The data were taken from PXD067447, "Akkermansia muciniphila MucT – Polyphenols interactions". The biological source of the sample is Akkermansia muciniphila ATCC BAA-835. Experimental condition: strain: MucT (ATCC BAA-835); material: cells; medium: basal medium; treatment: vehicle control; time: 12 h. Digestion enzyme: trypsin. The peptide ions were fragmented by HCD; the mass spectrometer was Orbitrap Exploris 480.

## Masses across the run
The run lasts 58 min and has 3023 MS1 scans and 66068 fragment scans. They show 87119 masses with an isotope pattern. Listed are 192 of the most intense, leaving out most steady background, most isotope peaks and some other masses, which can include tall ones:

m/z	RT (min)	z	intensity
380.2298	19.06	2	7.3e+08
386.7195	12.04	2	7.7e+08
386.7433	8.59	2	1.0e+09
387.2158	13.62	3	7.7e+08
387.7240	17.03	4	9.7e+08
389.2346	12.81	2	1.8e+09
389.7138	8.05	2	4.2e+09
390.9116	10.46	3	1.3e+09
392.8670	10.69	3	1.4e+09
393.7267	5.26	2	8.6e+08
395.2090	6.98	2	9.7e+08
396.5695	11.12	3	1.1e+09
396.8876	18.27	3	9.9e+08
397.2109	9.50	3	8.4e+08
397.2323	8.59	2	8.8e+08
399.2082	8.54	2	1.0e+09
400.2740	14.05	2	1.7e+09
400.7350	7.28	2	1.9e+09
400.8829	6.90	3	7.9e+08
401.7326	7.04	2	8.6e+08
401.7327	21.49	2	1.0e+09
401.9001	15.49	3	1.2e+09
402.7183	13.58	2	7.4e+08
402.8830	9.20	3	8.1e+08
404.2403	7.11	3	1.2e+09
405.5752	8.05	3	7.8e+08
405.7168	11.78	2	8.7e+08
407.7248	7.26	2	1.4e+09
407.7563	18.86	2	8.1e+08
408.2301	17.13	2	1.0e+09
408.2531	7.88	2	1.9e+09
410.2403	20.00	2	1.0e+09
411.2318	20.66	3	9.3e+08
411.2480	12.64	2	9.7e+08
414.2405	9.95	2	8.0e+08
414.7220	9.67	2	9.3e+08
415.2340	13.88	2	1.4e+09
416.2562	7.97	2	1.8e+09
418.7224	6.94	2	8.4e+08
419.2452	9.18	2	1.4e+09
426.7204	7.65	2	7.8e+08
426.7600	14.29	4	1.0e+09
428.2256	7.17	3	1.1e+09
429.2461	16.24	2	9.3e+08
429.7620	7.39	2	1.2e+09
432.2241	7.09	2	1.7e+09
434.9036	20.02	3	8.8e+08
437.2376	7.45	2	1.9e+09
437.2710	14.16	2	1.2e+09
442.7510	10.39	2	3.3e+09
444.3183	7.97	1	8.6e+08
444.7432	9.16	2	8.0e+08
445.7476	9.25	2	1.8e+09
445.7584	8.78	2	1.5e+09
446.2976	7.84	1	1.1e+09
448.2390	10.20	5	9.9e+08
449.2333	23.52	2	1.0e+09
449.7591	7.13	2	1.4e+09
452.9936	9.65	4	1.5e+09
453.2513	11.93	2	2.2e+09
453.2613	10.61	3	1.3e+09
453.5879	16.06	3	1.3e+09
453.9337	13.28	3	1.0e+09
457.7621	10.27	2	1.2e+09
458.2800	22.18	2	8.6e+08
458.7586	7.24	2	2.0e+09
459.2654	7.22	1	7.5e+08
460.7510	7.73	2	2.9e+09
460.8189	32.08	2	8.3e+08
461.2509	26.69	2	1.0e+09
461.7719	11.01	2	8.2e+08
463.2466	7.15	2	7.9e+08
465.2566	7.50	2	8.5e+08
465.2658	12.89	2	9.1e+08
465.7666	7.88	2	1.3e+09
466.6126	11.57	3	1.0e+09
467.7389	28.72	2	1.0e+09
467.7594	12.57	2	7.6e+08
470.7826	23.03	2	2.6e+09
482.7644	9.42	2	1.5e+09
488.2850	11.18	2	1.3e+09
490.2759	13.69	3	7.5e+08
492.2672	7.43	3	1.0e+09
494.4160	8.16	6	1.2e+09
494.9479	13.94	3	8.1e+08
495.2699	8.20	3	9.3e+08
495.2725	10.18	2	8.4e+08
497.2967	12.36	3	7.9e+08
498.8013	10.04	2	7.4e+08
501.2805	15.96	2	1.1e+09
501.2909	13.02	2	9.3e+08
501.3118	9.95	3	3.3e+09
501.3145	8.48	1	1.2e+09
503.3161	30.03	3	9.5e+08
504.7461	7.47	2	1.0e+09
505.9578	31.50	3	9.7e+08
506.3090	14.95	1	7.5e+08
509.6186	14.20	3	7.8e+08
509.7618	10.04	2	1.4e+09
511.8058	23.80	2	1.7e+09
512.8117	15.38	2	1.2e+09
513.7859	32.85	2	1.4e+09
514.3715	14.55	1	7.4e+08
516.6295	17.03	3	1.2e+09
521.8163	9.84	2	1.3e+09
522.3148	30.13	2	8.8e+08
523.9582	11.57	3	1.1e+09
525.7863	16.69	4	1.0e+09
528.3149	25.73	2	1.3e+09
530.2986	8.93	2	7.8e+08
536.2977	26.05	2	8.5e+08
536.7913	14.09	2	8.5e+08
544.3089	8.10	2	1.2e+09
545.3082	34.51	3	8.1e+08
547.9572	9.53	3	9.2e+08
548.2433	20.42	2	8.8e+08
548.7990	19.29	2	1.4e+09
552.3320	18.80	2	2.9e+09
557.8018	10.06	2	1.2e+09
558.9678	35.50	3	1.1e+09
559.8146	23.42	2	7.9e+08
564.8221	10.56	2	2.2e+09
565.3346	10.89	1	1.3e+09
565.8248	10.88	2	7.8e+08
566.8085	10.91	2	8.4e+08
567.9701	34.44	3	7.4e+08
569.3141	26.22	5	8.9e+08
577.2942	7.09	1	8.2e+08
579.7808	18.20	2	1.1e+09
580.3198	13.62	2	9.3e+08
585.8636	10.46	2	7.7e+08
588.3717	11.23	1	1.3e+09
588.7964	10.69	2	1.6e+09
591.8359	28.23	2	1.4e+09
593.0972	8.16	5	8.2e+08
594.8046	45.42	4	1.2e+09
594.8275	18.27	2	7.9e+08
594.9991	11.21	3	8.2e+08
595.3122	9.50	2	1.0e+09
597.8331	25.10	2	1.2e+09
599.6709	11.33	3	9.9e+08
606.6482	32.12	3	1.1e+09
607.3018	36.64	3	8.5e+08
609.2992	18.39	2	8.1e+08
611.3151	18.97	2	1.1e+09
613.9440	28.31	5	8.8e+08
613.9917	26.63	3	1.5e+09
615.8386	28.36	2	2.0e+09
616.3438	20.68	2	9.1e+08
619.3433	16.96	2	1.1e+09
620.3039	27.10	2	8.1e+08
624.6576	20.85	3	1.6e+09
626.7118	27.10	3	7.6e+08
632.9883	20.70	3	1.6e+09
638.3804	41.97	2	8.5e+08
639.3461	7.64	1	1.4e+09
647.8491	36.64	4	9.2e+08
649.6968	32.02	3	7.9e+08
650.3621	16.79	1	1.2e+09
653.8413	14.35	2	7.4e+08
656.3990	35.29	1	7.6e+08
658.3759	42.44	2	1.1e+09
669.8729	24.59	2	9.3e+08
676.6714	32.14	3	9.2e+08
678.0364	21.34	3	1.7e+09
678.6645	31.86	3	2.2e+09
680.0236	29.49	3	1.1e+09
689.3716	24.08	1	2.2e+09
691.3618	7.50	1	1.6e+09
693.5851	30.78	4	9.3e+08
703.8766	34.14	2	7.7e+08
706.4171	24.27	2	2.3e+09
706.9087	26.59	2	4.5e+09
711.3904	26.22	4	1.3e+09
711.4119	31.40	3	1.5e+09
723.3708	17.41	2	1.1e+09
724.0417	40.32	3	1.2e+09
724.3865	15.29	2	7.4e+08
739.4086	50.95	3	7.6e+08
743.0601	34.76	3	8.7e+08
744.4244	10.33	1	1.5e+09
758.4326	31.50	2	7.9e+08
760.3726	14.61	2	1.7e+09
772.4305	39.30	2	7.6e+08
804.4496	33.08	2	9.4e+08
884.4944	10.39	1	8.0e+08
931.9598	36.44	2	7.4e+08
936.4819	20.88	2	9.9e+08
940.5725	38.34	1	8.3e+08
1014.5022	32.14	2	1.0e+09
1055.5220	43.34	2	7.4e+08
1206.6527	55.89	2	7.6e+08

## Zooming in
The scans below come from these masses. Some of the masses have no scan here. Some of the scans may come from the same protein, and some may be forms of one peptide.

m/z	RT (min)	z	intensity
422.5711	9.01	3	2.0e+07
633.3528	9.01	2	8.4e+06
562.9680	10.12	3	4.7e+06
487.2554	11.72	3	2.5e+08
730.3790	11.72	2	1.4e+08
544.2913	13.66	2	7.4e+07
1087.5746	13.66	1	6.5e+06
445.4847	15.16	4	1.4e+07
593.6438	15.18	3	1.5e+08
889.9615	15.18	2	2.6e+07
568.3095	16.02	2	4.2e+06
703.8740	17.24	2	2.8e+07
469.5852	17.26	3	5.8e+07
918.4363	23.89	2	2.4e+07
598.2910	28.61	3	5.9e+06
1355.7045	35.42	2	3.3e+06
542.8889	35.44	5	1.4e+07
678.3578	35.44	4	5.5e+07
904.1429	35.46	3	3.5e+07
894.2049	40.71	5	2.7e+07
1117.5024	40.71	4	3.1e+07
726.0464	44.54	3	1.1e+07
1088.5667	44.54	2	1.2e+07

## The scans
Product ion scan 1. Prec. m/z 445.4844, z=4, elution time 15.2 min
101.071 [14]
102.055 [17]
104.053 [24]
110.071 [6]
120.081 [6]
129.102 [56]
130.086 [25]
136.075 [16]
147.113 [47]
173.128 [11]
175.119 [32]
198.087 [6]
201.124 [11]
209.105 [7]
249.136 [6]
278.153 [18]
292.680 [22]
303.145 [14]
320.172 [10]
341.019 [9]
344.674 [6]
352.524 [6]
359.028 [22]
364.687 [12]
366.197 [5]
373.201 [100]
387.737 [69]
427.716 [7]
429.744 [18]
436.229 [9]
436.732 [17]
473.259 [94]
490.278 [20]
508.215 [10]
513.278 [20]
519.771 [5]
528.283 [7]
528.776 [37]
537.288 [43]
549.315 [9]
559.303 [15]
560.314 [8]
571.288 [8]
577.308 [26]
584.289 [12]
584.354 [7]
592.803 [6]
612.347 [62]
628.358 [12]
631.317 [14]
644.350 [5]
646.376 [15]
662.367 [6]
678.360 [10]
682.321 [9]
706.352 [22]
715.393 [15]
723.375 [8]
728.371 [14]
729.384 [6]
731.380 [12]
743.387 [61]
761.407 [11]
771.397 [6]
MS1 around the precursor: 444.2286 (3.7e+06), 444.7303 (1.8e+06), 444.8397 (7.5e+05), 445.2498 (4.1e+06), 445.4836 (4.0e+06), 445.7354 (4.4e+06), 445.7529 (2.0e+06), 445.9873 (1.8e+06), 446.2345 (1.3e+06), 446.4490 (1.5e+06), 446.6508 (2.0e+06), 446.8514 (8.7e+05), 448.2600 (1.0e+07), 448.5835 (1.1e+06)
Putative peptide: YRLGSEQSIPTRTDR
Confidence: 99%
Explained peaks: 373.201 (y6++), 473.259 (y8++), 537.288 (y9++), 528.776 (y9-NH3++), 175.119 (y1), 577.308 (b5), 706.352 (b6), 490.278 (b4), 429.744 (y7++), 102.055 (imm. E), 136.075 (imm. Y), 559.303 (b5-H2O), 631.317 (y5-NH3), 728.371 (y6-NH3), 303.145 (b2-NH3), 101.071 (imm. Q), 364.687 (y6-NH3++), 201.124 (SI internal), 173.128 (SI-CO internal), 320.172 (b2), 678.360 (a6), 549.315 (a5), 528.283 (y9-H2O++), 344.674 (b6-H2O++), 249.136 (y6+++), 592.803 (y10-H2O++)

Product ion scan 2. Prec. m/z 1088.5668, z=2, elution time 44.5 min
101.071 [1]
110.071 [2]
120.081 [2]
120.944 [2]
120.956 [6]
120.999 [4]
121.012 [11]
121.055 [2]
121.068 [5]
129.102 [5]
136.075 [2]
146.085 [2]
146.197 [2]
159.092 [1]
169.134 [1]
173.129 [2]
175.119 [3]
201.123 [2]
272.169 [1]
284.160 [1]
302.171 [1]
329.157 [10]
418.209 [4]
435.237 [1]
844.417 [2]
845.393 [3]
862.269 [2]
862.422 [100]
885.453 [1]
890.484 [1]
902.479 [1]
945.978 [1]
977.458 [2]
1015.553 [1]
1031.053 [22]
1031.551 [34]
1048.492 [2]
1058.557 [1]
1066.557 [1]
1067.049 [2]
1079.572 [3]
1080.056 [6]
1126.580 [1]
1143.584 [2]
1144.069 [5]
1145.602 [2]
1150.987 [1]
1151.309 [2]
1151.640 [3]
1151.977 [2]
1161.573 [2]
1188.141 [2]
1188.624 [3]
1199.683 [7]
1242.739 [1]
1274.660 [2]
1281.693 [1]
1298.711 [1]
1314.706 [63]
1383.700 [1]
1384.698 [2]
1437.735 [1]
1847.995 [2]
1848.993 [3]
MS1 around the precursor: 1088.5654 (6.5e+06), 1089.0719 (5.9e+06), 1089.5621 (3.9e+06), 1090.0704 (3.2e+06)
Putative peptide: DGRPVTLYILADPWGSPYR
Confidence: 99%
Explained peaks: 862.422 (y7), 1314.706 (b12), 1031.551 (y18++ iso1), 1031.053 (y18++), 329.157 (b3), 1199.683 (b11), 1080.056 (precursor-NH3++), 418.209 (y3-NH3), 175.119 (y1), 1079.572 (precursor-H2O++), 1848.993 (y16 iso1), 845.393 (y7-NH3), 136.075 (imm. Y), 173.129 (VT-CO internal), 1847.995 (y16), 1161.573 (y10), 201.123 (VT internal), 844.417 (y7-H2O), 977.458 (y8), 1274.660 (y11), 1048.492 (y9), 885.453 (b8-NH3), 1437.735 (y12), 435.237 (y3), 902.479 (b8), 159.092 (imm. W), 1015.553 (b9)

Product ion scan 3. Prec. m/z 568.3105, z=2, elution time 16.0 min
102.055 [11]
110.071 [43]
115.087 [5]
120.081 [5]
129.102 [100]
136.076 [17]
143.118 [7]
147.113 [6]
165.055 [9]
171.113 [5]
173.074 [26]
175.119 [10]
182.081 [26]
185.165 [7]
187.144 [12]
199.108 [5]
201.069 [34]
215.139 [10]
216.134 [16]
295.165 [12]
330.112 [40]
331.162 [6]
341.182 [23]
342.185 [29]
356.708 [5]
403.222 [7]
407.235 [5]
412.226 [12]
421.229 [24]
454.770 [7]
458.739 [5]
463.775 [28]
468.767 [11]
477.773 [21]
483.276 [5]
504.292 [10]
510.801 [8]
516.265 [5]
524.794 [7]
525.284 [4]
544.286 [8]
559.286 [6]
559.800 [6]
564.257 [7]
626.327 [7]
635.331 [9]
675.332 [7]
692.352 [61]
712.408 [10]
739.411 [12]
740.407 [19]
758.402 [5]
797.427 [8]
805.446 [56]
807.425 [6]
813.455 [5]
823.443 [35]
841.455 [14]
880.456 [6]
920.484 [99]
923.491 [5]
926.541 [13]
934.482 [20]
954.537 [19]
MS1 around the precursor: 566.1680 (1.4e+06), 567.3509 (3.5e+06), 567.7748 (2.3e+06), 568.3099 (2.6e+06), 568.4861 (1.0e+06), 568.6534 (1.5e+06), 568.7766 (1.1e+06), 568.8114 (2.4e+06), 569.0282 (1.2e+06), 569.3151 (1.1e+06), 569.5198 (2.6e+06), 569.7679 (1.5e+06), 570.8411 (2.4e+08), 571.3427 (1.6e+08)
Putative peptide: SKDGRPVTLY
Confidence: 99%
Explained peaks: 920.484 (y8), 823.443 (b8-H2O), 182.081 (y1), 421.229 (b8++), 477.773 (b9++), 740.407 (b7), 954.537 (b9), 136.076 (imm. Y), 216.134 (b2), 841.455 (b8), 926.541 (a9), 295.165 (y2), 412.226 (b8-H2O++), 468.767 (b9-H2O++), 712.408 (a7), 544.286 (b5), 524.794 (y9++), 559.800 (precursor-NH3++), 331.162 (b3), 813.455 (a8), 199.108 (b2-NH3)

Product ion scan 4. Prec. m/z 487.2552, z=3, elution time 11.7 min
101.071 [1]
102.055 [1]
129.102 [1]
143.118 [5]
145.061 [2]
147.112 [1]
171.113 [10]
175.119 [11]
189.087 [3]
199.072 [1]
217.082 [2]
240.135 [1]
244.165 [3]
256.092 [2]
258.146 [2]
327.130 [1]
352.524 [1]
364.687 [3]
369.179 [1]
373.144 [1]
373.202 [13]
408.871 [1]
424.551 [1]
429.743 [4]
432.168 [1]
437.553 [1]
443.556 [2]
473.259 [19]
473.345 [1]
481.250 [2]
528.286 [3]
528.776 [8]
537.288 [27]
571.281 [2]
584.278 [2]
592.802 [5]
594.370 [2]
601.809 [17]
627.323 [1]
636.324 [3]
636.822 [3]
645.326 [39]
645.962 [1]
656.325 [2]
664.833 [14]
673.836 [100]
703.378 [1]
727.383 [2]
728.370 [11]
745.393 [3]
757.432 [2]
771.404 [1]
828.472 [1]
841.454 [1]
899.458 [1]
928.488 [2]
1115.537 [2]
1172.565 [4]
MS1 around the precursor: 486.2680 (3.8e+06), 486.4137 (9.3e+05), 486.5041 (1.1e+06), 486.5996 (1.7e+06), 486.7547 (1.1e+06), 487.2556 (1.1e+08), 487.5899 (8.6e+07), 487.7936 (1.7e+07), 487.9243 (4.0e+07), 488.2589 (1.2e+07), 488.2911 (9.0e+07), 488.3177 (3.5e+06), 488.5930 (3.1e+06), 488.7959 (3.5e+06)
Compared with scan 1, the neutral mass is about 319.16 Da lighter. Recurring here: scan 1's y1, y6++, y7++, y8++ and y9++. Moved by the same mass: that scan's b4 to 171.113 (b2 here), b5 to 258.146 (b3 here).
Putative peptide: LGSEQSIPTRTDR
Confidence: 99%
Explained peaks: 673.836 (y12++), 645.326 (y11++), 537.288 (y9++), 473.259 (y8++), 601.809 (y10++), 664.833 (y12-H2O++), 373.202 (y6++), 728.370 (y6-NH3), 175.119 (y1), 171.113 (b2), 528.776 (y9-NH3++), 592.802 (y10-H2O++), 143.118 (a2), 429.743 (y7++), 528.286 (y9-H2O++), 745.393 (y6), 189.087 (SE-CO internal), 636.822 (y11-H2O++ iso1), 636.324 (y11-H2O++), 364.687 (y6-NH3++), 217.082 (SE internal), 258.146 (b3), 571.281 (PTRTD internal), 928.488 (y8-NH3), 481.250 (precursor-H2O+++), 727.383 (y6-H2O), 145.061 (GS internal), 240.135 (b3-H2O), 102.055 (imm. E), 199.072 (SE-H2O internal), 101.071 (imm. Q), 369.179 (b4-H2O), 841.454 (y7-NH3)

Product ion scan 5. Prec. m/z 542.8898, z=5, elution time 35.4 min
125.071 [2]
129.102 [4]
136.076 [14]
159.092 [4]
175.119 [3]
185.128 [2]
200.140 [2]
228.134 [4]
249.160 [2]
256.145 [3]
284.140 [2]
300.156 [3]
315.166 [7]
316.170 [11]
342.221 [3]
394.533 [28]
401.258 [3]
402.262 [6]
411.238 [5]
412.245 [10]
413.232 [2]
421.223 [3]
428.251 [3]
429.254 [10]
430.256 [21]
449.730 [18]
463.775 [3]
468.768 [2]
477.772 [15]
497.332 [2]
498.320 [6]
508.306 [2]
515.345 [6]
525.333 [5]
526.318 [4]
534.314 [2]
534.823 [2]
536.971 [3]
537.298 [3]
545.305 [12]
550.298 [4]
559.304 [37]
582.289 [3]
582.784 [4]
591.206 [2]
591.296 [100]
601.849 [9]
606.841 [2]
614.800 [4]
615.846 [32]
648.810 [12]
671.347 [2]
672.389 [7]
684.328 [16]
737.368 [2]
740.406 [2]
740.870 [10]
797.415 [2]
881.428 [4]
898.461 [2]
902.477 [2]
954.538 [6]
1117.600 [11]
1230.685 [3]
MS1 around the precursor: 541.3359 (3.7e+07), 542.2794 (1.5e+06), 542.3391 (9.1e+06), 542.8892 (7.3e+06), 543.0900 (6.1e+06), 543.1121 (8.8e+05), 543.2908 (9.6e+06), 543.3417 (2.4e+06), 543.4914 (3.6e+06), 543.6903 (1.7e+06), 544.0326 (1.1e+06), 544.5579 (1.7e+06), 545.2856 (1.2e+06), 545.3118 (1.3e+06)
Against scan 3, the neutral mass is about 1574.81 Da heavier. Shared peaks include that scan's b7, b9 and b9++.
Putative peptide: SKDGRPVTLYILADPWGSPYRYR
Confidence: 90%
Explained peaks: 591.296 (y9++), 559.304 (b10++), 615.846 (b11++), 394.533 (y9+++), 449.730 (y7++), 684.328 (y11++), 477.772 (b9++), 136.076 (imm. Y), 648.810 (y10++), 1117.600 (b10), 740.870 (y12++), 672.389 (b12++), 954.538 (b9), 582.784 (y9-NH3++), 881.428 (y7-NH3), 159.092 (imm. W), 550.298 (b10-H2O++), 582.289 (y9-H2O++), 256.145 (PW-CO internal), 300.156 (y7+++), 175.119 (y1), 1230.685 (b11), 284.140 (PW internal), 468.768 (b9-H2O++), 185.128 (LA internal), 606.841 (b11-H2O++), 740.406 (b7), 898.461 (y7), 737.368 (y5-NH3), 797.415 (y13++)

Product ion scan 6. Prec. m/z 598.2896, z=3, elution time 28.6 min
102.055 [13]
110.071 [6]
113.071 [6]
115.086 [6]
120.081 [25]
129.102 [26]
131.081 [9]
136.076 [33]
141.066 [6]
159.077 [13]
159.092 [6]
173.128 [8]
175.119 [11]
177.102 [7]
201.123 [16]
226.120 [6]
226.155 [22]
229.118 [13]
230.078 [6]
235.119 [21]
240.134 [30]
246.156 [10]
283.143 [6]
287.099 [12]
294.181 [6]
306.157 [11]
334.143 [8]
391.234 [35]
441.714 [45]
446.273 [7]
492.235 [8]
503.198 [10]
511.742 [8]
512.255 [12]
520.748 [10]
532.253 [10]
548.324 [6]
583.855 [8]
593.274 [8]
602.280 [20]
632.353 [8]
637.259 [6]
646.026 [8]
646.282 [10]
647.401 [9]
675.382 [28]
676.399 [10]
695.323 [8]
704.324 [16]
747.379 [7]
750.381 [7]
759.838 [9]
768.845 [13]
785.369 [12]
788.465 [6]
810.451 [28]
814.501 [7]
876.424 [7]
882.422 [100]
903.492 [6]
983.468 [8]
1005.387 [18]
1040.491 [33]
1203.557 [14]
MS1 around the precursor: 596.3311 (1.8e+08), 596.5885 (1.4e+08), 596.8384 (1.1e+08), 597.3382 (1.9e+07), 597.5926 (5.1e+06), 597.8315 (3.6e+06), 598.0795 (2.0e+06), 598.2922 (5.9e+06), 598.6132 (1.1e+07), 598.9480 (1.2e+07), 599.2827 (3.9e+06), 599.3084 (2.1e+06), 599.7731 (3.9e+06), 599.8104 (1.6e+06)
Putative peptide: PHAPENEDDIGNLPKF
Confidence: 99%
Explained peaks: 391.234 (y3), 675.382 (y6), 120.081 (imm. F), 235.119 (b2), 1005.387 (b9), 102.055 (imm. E), 306.157 (b3), 532.253 (b5), 503.198 (b9++), 110.071 (imm. H), 903.492 (y8), 788.465 (y7), 294.181 (y2)

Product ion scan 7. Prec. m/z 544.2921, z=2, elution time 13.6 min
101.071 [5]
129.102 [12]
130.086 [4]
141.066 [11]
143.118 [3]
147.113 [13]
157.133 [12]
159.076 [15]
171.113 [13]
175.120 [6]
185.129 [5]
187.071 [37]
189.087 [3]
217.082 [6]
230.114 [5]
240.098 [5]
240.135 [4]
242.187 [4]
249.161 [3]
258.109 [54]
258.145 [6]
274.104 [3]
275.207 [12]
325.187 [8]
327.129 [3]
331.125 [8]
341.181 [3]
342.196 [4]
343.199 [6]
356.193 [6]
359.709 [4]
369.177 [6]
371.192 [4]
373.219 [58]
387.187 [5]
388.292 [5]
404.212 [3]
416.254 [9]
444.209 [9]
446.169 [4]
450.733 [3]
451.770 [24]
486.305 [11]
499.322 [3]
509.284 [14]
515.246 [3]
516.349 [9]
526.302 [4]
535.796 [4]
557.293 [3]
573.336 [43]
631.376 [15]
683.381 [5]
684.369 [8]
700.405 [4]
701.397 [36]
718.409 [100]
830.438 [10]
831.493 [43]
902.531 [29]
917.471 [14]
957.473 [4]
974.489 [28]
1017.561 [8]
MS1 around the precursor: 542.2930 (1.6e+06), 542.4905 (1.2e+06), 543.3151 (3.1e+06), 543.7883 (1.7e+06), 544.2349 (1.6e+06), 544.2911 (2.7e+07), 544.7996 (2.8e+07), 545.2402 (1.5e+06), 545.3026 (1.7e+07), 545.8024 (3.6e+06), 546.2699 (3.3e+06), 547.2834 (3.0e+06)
Compared with scan 4, the neutral mass is about 372.17 Da lighter. Shared peaks include that scan's b2, b3 and y1. Moved by the same mass: scan 4's y6 to 373.219 (y3 here).
Putative peptide: LGSEQSIPTR
Confidence: 99%
Explained peaks: 373.219 (y3), 573.336 (y5), 701.397 (y6), 974.489 (y9), 917.471 (y8), 171.113 (b2), 486.305 (y4), 830.438 (y7), 684.369 (y6-NH3), 258.145 (b3), 369.177 (b4-H2O), 356.193 (y3-NH3), 175.120 (y1), 387.187 (b4), 101.071 (imm. Q), 683.381 (y6-H2O), 342.196 (y6-H2O++), 240.135 (b3-H2O), 274.104 (GSE internal), 143.118 (a2), 515.246 (b5)

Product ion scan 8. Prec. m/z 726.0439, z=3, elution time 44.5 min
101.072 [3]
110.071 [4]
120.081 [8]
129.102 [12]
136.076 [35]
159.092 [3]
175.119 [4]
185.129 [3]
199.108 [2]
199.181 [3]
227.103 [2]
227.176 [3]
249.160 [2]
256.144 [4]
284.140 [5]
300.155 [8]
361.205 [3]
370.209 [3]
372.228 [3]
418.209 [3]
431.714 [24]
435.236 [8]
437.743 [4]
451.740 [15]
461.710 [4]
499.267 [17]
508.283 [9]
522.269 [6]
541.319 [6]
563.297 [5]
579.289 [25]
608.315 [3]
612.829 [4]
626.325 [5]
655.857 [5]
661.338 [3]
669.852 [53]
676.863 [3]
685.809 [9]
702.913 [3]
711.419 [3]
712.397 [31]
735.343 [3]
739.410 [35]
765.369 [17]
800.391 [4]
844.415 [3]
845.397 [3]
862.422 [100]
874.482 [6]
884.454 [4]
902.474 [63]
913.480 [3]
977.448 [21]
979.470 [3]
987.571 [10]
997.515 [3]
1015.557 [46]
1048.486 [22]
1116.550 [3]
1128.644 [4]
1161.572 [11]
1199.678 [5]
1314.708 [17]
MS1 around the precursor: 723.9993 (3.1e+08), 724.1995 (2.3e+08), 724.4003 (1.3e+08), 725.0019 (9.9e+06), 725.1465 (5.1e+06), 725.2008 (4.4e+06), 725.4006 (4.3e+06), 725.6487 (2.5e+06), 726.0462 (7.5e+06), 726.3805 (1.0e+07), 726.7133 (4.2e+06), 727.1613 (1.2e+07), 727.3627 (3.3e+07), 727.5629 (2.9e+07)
Same neutral mass as scan 2, in a different charge state and at about the same time. The peaks in common include that scan's b11, b12, y1, y3, y7, y8, y9 and y10.
Putative peptide: DGRPVTLYILADPWGSPYR
Confidence: 99%
Explained peaks: 862.422 (y7), 902.474 (b8), 1015.557 (b9), 739.410 (b7), 136.076 (imm. Y), 579.289 (y5), 431.714 (y7++), 1048.486 (y9), 977.448 (y8), 765.369 (y6), 1314.708 (b12), 451.740 (b8++), 1161.572 (y10), 508.283 (b9++), 435.236 (y3), 300.155 (LAD internal), 874.482 (a8), 522.269 (y4), 626.325 (b6), 1199.678 (b11), 284.140 (PW internal), 1128.644 (b10), 256.144 (PW-CO internal), 175.119 (y1), 711.419 (a7), 845.397 (y7-NH3), 370.209 (b7++), 159.092 (imm. W), 227.176 (IL internal), 418.209 (y3-NH3), 185.129 (LA internal), 608.315 (b6-H2O), 199.181 (IL-CO internal), 361.205 (b7-H2O++), 844.415 (y7-H2O)

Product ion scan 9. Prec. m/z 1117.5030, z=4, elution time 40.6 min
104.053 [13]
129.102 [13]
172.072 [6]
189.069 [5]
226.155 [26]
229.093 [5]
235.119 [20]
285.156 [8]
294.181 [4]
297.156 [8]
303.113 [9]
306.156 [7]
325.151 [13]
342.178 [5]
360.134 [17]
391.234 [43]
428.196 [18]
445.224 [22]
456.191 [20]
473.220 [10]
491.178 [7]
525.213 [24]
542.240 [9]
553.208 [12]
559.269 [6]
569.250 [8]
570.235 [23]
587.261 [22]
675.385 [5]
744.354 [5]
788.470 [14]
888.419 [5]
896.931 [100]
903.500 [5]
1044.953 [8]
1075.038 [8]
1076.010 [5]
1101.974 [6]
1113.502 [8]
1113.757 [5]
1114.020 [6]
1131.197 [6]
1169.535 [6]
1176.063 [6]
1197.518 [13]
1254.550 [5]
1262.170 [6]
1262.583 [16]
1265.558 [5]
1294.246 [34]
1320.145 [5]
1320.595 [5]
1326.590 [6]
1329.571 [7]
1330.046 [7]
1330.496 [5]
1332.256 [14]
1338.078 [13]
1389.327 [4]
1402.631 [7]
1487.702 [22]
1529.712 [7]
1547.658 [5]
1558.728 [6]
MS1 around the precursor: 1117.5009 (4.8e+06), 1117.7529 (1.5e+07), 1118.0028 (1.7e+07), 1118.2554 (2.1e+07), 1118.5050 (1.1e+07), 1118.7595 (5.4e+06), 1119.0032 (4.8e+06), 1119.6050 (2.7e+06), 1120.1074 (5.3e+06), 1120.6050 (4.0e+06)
Relative to scan 6, this peptide measures about 2674.14 Da heavier. The peaks in common include that scan's y2, y3, y6, y7 and y8.
Putative peptide: MGNGLNPDYDFWSFGKDGDSDLKDPHAPENEDDIGNLPKF
Confidence: 90%
Explained peaks: 896.931 (y16++), 391.234 (y3), 1294.246 (y34+++), 226.155 (PK internal), 570.235 (b6-NH3), 445.224 (a5), 587.261 (b6), 1487.702 (y13), 235.119 (PH internal), 456.191 (b5-NH3), 360.134 (b4), 1332.256 (y35+++), 788.470 (y7), 1338.078 (b24++), 104.053 (imm. M), 473.220 (b5), 303.113 (b3), 285.156 (NGL internal), 1075.038 (y19++), 569.250 (b6-H2O), 1329.571 (b24-NH3++), 491.178 (PDYD internal), 306.156 (PHA internal), 1176.063 (y21++), 559.269 (a6), 1558.728 (y14), 172.072 (GN internal), 675.385 (y6), 189.069 (b2), 744.354 (y13++), 229.093 (GNG internal), 903.500 (y8), 888.419 (y16-NH3++), 342.178 (GNGL internal), 294.181 (y2)

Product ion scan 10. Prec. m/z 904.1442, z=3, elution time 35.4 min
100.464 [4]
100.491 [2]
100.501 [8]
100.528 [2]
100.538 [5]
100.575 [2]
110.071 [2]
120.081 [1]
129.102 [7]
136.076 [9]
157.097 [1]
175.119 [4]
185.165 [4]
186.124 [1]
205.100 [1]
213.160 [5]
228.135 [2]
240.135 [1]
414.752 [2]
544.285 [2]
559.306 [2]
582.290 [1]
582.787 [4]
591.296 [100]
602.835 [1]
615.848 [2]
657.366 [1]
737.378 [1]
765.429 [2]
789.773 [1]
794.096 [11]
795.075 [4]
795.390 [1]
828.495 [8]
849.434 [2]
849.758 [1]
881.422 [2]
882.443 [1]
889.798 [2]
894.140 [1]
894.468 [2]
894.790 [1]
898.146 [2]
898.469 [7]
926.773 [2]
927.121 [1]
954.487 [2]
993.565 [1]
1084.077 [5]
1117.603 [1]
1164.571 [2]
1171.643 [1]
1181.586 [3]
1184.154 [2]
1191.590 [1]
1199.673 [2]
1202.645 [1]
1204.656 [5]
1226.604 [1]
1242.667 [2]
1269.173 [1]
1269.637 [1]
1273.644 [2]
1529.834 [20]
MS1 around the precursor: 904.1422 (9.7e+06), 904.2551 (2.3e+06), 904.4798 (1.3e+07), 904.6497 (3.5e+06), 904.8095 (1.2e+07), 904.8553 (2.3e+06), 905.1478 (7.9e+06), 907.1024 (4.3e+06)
Same neutral mass as scan 5, in a different charge state and at about the same time. Shared peaks include scan 5's b10, b10++, b11++, y1 and y9++.
Putative peptide: SKDGRPVTLYILADPWGSPYRYR
Confidence: 90%
Explained peaks: 591.296 (y9++), 1529.834 (b14), 794.096 (y20+++), 136.076 (imm. Y), 1084.077 (y18++), 582.787 (y9-NH3++), 175.119 (y1), 1181.586 (y9), 544.285 (b5), 615.848 (b11++), 1164.571 (y9-NH3), 898.146 (precursor-H2O+++), 559.306 (b10++), 881.422 (y7-NH3), 765.429 (b14++), 737.378 (y5-NH3), 582.290 (y9-H2O++), 1117.603 (b10)

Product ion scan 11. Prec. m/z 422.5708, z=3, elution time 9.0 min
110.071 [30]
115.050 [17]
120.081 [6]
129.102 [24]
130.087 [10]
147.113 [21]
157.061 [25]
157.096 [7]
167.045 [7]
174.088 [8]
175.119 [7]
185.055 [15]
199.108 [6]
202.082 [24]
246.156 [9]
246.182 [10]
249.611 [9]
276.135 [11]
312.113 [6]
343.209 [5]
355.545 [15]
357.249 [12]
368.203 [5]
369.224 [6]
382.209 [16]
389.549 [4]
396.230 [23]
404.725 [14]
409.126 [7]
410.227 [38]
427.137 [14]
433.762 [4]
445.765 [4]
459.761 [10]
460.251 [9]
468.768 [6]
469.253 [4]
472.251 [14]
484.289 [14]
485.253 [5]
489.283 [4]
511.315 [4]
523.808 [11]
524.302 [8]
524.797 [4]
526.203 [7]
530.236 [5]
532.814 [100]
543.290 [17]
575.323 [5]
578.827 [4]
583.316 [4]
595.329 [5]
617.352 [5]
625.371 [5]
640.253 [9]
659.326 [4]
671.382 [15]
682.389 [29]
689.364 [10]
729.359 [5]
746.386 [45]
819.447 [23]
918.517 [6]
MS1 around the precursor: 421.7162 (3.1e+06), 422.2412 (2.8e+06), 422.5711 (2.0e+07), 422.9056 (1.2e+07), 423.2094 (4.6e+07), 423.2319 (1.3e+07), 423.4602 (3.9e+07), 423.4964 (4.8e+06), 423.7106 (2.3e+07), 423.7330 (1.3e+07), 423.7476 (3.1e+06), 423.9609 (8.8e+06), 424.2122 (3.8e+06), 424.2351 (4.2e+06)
Putative peptide: SNPTVREVHVK
Confidence: 99%
Explained peaks: 532.814 (y9++), 110.071 (imm. H), 682.389 (PTVREV internal), 129.102 (y1-H2O), 202.082 (b2), 147.113 (y1), 185.055 (b2-NH3), 355.545 (y9+++), 484.289 (y8++), 523.808 (y9-H2O++), 130.087 (y1-NH3), 246.182 (y2), 524.302 (y9-NH3++), 174.088 (a2), 433.762 (y7++), 583.316 (PTVRE internal)

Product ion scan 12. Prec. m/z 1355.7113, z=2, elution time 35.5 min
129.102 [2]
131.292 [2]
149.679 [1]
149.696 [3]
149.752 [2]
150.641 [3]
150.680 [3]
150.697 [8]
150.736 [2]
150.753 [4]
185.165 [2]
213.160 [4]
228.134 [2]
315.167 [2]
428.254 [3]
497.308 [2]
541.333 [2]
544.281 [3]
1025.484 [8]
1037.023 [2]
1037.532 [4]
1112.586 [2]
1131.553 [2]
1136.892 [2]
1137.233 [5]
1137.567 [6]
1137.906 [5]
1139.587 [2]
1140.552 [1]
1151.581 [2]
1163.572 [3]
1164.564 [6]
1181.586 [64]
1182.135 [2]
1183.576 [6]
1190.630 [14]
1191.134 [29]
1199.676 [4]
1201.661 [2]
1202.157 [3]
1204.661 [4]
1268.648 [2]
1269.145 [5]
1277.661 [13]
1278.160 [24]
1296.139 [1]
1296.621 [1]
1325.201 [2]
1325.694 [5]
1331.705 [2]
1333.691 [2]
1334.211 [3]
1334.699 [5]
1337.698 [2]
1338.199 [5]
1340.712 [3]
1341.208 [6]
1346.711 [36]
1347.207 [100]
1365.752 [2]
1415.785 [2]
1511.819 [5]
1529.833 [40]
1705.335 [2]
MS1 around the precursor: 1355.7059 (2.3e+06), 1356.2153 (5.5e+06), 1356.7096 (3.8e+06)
Same neutral mass as scan 10, at another charge and at about the same time. Shared peaks include that scan's b5, b14 and y9.
Putative peptide: SKDGRPVTLYILADPWGSPYRYR
Confidence: 60%
Alternative assignments: other (40%)
Explained peaks: 1347.207 (precursor-NH3++), 1181.586 (y9), 1529.833 (b14), 1346.711 (precursor-H2O++), 1191.134 (y20++ iso1), 1190.630 (y20++), 1164.564 (y9-NH3), 1269.145 (b22++ iso1), 1511.819 (b14-H2O), 1163.572 (y9-H2O), 544.281 (b5), 1182.135 (y20-NH3++), 1268.648 (b22++), 1296.621 (y10)

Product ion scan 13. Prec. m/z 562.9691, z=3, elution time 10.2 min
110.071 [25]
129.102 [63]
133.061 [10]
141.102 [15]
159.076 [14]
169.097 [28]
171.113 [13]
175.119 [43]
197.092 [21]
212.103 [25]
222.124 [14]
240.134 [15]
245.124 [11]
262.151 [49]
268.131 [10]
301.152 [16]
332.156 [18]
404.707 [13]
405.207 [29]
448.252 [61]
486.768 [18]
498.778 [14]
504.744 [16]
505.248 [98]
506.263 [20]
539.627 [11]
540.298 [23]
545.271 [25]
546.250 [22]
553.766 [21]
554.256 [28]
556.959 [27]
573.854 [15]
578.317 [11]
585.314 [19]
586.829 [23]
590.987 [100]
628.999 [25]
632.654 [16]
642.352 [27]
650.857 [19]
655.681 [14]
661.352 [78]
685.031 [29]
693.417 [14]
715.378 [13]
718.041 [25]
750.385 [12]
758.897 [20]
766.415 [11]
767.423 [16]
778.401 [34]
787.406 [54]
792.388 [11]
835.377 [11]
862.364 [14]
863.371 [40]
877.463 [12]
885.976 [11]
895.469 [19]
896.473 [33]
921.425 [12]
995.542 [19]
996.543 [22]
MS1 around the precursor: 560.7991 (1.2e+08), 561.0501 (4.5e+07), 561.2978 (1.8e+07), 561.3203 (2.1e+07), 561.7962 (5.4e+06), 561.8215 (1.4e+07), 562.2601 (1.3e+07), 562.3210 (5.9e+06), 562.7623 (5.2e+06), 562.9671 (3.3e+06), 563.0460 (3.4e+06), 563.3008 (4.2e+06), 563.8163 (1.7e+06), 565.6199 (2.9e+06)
Against scan 4, this peptide measures about 227.14 Da heavier. Recurring here: that scan's b2 and y1. Moved by the same mass, divided by the ion's charge: scan 4's y6++ to 486.768 (y8++ here), y8++ to 586.829 (y10++ here), y9++ to 650.857 (y11++ here), y10++ to 715.378 (y12++ here), y11++ to 758.897 (y13++ here).
Putative peptide: LGSEQSIPTRTDRAR
Confidence: 99%
Explained peaks: 787.406 (y14++), 175.119 (y1), 778.401 (y14-H2O++), 556.959 (precursor-H2O+++), 586.829 (y10++), 506.263 (y13+++), 758.897 (y13++), 650.857 (y11++), 486.768 (y8++), 240.134 (b3-H2O), 171.113 (b2), 715.378 (y12++), 750.385 (y13-NH3++), 578.317 (y10-NH3++)

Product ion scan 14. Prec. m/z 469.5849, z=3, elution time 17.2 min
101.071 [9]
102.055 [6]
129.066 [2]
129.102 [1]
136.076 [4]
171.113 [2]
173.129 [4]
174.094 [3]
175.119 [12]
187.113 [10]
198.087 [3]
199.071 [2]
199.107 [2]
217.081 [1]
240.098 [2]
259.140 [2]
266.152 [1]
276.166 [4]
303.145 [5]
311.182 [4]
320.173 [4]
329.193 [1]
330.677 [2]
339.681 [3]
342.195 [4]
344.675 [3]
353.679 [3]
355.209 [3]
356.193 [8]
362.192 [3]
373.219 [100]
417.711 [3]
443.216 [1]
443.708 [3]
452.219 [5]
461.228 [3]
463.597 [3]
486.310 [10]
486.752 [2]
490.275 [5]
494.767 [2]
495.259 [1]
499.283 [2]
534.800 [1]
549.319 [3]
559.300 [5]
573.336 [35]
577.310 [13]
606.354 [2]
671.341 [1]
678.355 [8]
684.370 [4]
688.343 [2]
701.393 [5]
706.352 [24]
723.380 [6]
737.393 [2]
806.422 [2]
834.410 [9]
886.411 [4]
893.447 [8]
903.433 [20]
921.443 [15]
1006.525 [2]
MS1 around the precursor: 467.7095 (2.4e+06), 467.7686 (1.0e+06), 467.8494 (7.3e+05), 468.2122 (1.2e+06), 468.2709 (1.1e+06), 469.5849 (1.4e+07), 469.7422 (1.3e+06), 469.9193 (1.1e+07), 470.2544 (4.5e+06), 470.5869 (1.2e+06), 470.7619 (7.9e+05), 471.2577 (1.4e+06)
Compared with scan 7, this peptide measures about 319.16 Da heavier. Recurring here: that scan's y1, y3, y5 and y6. Shifted by that mass: scan 7's b2 to 490.275 (b4 here), b3 to 577.310 (b5 here), b4 to 706.352 (b6 here), b5 to 834.410 (b7 here).
Putative peptide: YRLGSEQSIPTR
Confidence: 99%
Explained peaks: 373.219 (y3), 573.336 (y5), 706.352 (b6), 903.433 (b8-H2O), 921.443 (b8), 577.310 (b5), 175.119 (y1), 187.113 (y3++), 834.410 (b7), 101.071 (imm. Q), 678.355 (a6), 893.447 (a8), 356.193 (y3-NH3), 102.055 (imm. E), 490.275 (b4), 452.219 (b8-H2O++), 701.393 (y6), 559.300 (b5-H2O), 303.145 (b2-NH3), 320.173 (b2), 136.076 (imm. Y), 276.166 (y2), 342.195 (y6-H2O++), 684.370 (y6-NH3), 353.679 (b6++), 355.209 (y3-H2O), 344.675 (b6-H2O++), 417.711 (b7++), 461.228 (b8++), 259.140 (y2-NH3), 171.113 (LG internal), 199.071 (SE-H2O internal), 199.107 (PT internal), 688.343 (b6-H2O), 217.081 (SE internal)

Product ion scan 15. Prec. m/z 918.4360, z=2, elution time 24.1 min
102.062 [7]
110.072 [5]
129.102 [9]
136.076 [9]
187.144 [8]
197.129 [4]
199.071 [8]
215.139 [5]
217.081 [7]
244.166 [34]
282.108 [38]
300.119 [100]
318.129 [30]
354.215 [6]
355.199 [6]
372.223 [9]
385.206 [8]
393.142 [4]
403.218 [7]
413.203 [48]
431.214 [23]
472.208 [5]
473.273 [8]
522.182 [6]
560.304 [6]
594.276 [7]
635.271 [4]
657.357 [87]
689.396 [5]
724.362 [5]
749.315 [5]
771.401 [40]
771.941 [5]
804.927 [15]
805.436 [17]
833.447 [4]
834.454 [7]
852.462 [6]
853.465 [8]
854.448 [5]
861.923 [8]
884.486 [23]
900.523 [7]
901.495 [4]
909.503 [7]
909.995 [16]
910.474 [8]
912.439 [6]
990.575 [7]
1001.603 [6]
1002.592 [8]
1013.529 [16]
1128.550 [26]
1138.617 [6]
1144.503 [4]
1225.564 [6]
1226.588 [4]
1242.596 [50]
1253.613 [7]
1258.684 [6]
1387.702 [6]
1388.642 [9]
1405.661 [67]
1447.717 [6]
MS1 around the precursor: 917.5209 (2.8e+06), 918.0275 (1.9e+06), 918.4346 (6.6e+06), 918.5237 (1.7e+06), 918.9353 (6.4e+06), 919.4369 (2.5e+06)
Putative peptide: DTTIYNDELNPSTQPK
Confidence: 99%
Explained peaks: 300.119 (b3-H2O), 657.357 (y6), 1405.661 (y12), 1242.596 (y11), 413.203 (b4-H2O), 771.401 (y7), 244.166 (y2), 318.129 (b3), 1128.550 (y10), 884.486 (y8), 431.214 (b4), 1013.529 (y9), 1388.642 (y12-NH3), 372.223 (y3), 136.076 (imm. Y), 129.102 (y1-H2O), 187.144 (TI-CO internal), 199.071 (b2-H2O), 473.273 (y4), 403.218 (a4), 594.276 (b5), 217.081 (b2), 1225.564 (y11-NH3), 522.182 (YNDE internal), 354.215 (y3-H2O), 560.304 (y5), 355.199 (y3-NH3), 215.139 (TI internal), 393.142 (YND internal), 197.129 (TI-H2O internal)

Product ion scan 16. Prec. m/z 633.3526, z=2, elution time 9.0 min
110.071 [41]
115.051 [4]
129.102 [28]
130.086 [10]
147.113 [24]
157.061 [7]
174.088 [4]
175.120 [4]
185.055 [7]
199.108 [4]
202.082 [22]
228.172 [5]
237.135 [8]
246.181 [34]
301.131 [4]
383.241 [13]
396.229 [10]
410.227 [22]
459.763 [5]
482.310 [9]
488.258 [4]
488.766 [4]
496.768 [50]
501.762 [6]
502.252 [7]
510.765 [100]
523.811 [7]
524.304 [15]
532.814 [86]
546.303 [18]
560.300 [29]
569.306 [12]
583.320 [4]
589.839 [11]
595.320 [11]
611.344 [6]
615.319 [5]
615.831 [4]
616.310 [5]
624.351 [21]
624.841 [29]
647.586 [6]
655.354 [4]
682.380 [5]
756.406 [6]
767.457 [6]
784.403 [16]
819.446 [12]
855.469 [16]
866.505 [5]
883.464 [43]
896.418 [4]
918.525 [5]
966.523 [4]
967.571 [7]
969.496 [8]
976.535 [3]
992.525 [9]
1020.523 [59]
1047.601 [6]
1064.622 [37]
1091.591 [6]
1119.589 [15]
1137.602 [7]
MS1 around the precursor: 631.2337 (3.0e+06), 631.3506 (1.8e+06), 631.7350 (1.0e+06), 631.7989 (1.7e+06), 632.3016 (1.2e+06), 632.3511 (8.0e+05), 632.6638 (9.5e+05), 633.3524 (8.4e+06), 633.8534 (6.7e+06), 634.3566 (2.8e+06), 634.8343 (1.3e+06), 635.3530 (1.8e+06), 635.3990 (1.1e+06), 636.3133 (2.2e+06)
Same neutral mass as scan 11, in a different charge state and at about the same time. Recurring here: scan 11's b2, y1, y2 and y9++.
Putative peptide: SNPTVREVHVK
Confidence: 99%
Explained peaks: 510.765 (b9++), 532.814 (y9++), 1020.523 (b9), 883.464 (b8), 110.071 (imm. H), 1064.622 (y9), 246.181 (y2), 624.841 (precursor-NH3++), 560.300 (b10++), 129.102 (y1-H2O), 147.113 (y1), 202.082 (b2), 624.351 (precursor-H2O++), 855.469 (a8), 784.403 (b7), 1119.589 (b10), 524.304 (y9-NH3++), 383.241 (y3), 589.839 (y10++), 130.086 (y1-NH3), 482.310 (y4), 992.525 (a9), 237.135 (VH internal), 502.252 (b9-NH3++), 185.055 (b2-NH3), 523.811 (y9-H2O++), 967.571 (y8), 501.762 (b9-H2O++), 767.457 (y6), 611.344 (y5), 1091.591 (a10), 1047.601 (y9-NH3), 228.172 (y2-H2O), 174.088 (a2), 199.108 (PT internal), 583.320 (PTVRE internal), 655.354 (b6)

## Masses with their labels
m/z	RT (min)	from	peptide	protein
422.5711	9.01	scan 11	SNPTVREVHVK	Prepilin-type N-terminal cleavage/methylation domain-containing protein (B2ULL6)
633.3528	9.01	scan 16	SNPTVREVHVK	Prepilin-type N-terminal cleavage/methylation domain-containing protein (B2ULL6)
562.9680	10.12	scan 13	LGSEQSIPTRTDRAR	Prepilin-type N-terminal cleavage/methylation domain-containing protein (B2ULL6)
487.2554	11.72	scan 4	LGSEQSIPTRTDR	Prepilin-type N-terminal cleavage/methylation domain-containing protein (B2ULL6)
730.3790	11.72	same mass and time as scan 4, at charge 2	LGSEQSIPTRTDR	Prepilin-type N-terminal cleavage/methylation domain-containing protein (B2ULL6)
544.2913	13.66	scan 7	LGSEQSIPTR	Prepilin-type N-terminal cleavage/methylation domain-containing protein (B2ULL6)
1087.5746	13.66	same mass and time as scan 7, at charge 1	LGSEQSIPTR	Prepilin-type N-terminal cleavage/methylation domain-containing protein (B2ULL6)
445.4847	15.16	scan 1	YRLGSEQSIPTRTDR	Prepilin-type N-terminal cleavage/methylation domain-containing protein (B2ULL6)
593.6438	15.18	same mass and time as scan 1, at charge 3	YRLGSEQSIPTRTDR	Prepilin-type N-terminal cleavage/methylation domain-containing protein (B2ULL6)
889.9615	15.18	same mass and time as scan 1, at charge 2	YRLGSEQSIPTRTDR	Prepilin-type N-terminal cleavage/methylation domain-containing protein (B2ULL6)
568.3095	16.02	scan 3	SKDGRPVTLY	Prepilin-type N-terminal cleavage/methylation domain-containing protein (B2ULL6)
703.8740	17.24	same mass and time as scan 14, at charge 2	YRLGSEQSIPTR	Prepilin-type N-terminal cleavage/methylation domain-containing protein (B2ULL6)
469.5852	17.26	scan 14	YRLGSEQSIPTR	Prepilin-type N-terminal cleavage/methylation domain-containing protein (B2ULL6)
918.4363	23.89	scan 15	DTTIYNDELNPSTQPK	Prepilin-type N-terminal cleavage/methylation domain-containing protein (B2ULL6)
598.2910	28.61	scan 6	PHAPENEDDIGNLPKF	Prepilin-type N-terminal cleavage/methylation domain-containing protein (B2ULL6)
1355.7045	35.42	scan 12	SKDGRPVTLYILADPWGSPYRYR (uncertain)	Prepilin-type N-terminal cleavage/methylation domain-containing protein (B2ULL6), if the peptide is right
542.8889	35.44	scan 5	SKDGRPVTLYILADPWGSPYRYR	Prepilin-type N-terminal cleavage/methylation domain-containing protein (B2ULL6)
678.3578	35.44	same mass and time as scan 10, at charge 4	SKDGRPVTLYILADPWGSPYRYR	Prepilin-type N-terminal cleavage/methylation domain-containing protein (B2ULL6)
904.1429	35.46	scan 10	SKDGRPVTLYILADPWGSPYRYR	Prepilin-type N-terminal cleavage/methylation domain-containing protein (B2ULL6)
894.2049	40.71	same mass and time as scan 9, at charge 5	MGNGLNPDYDFWSFGKDGDSDLKDPHAPENEDDIGNLPKF	Prepilin-type N-terminal cleavage/methylation domain-containing protein (B2ULL6)
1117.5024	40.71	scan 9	MGNGLNPDYDFWSFGKDGDSDLKDPHAPENEDDIGNLPKF	Prepilin-type N-terminal cleavage/methylation domain-containing protein (B2ULL6)
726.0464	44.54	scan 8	DGRPVTLYILADPWGSPYR	Prepilin-type N-terminal cleavage/methylation domain-containing protein (B2ULL6)
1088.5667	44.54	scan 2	DGRPVTLYILADPWGSPYR	Prepilin-type N-terminal cleavage/methylation domain-containing protein (B2ULL6)

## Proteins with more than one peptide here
- Scans 1, 2, 3, 4, 5, 6, 7, 8, 9, 10, 11, 13, 14, 15 and 16: 12 peptides of Prepilin-type N-terminal cleavage/methylation domain-containing protein (Amuc_1583, B2ULL6). These scans cover residues 115-179 and 183-222 of its 222 residues. Scan 12 may belong here too.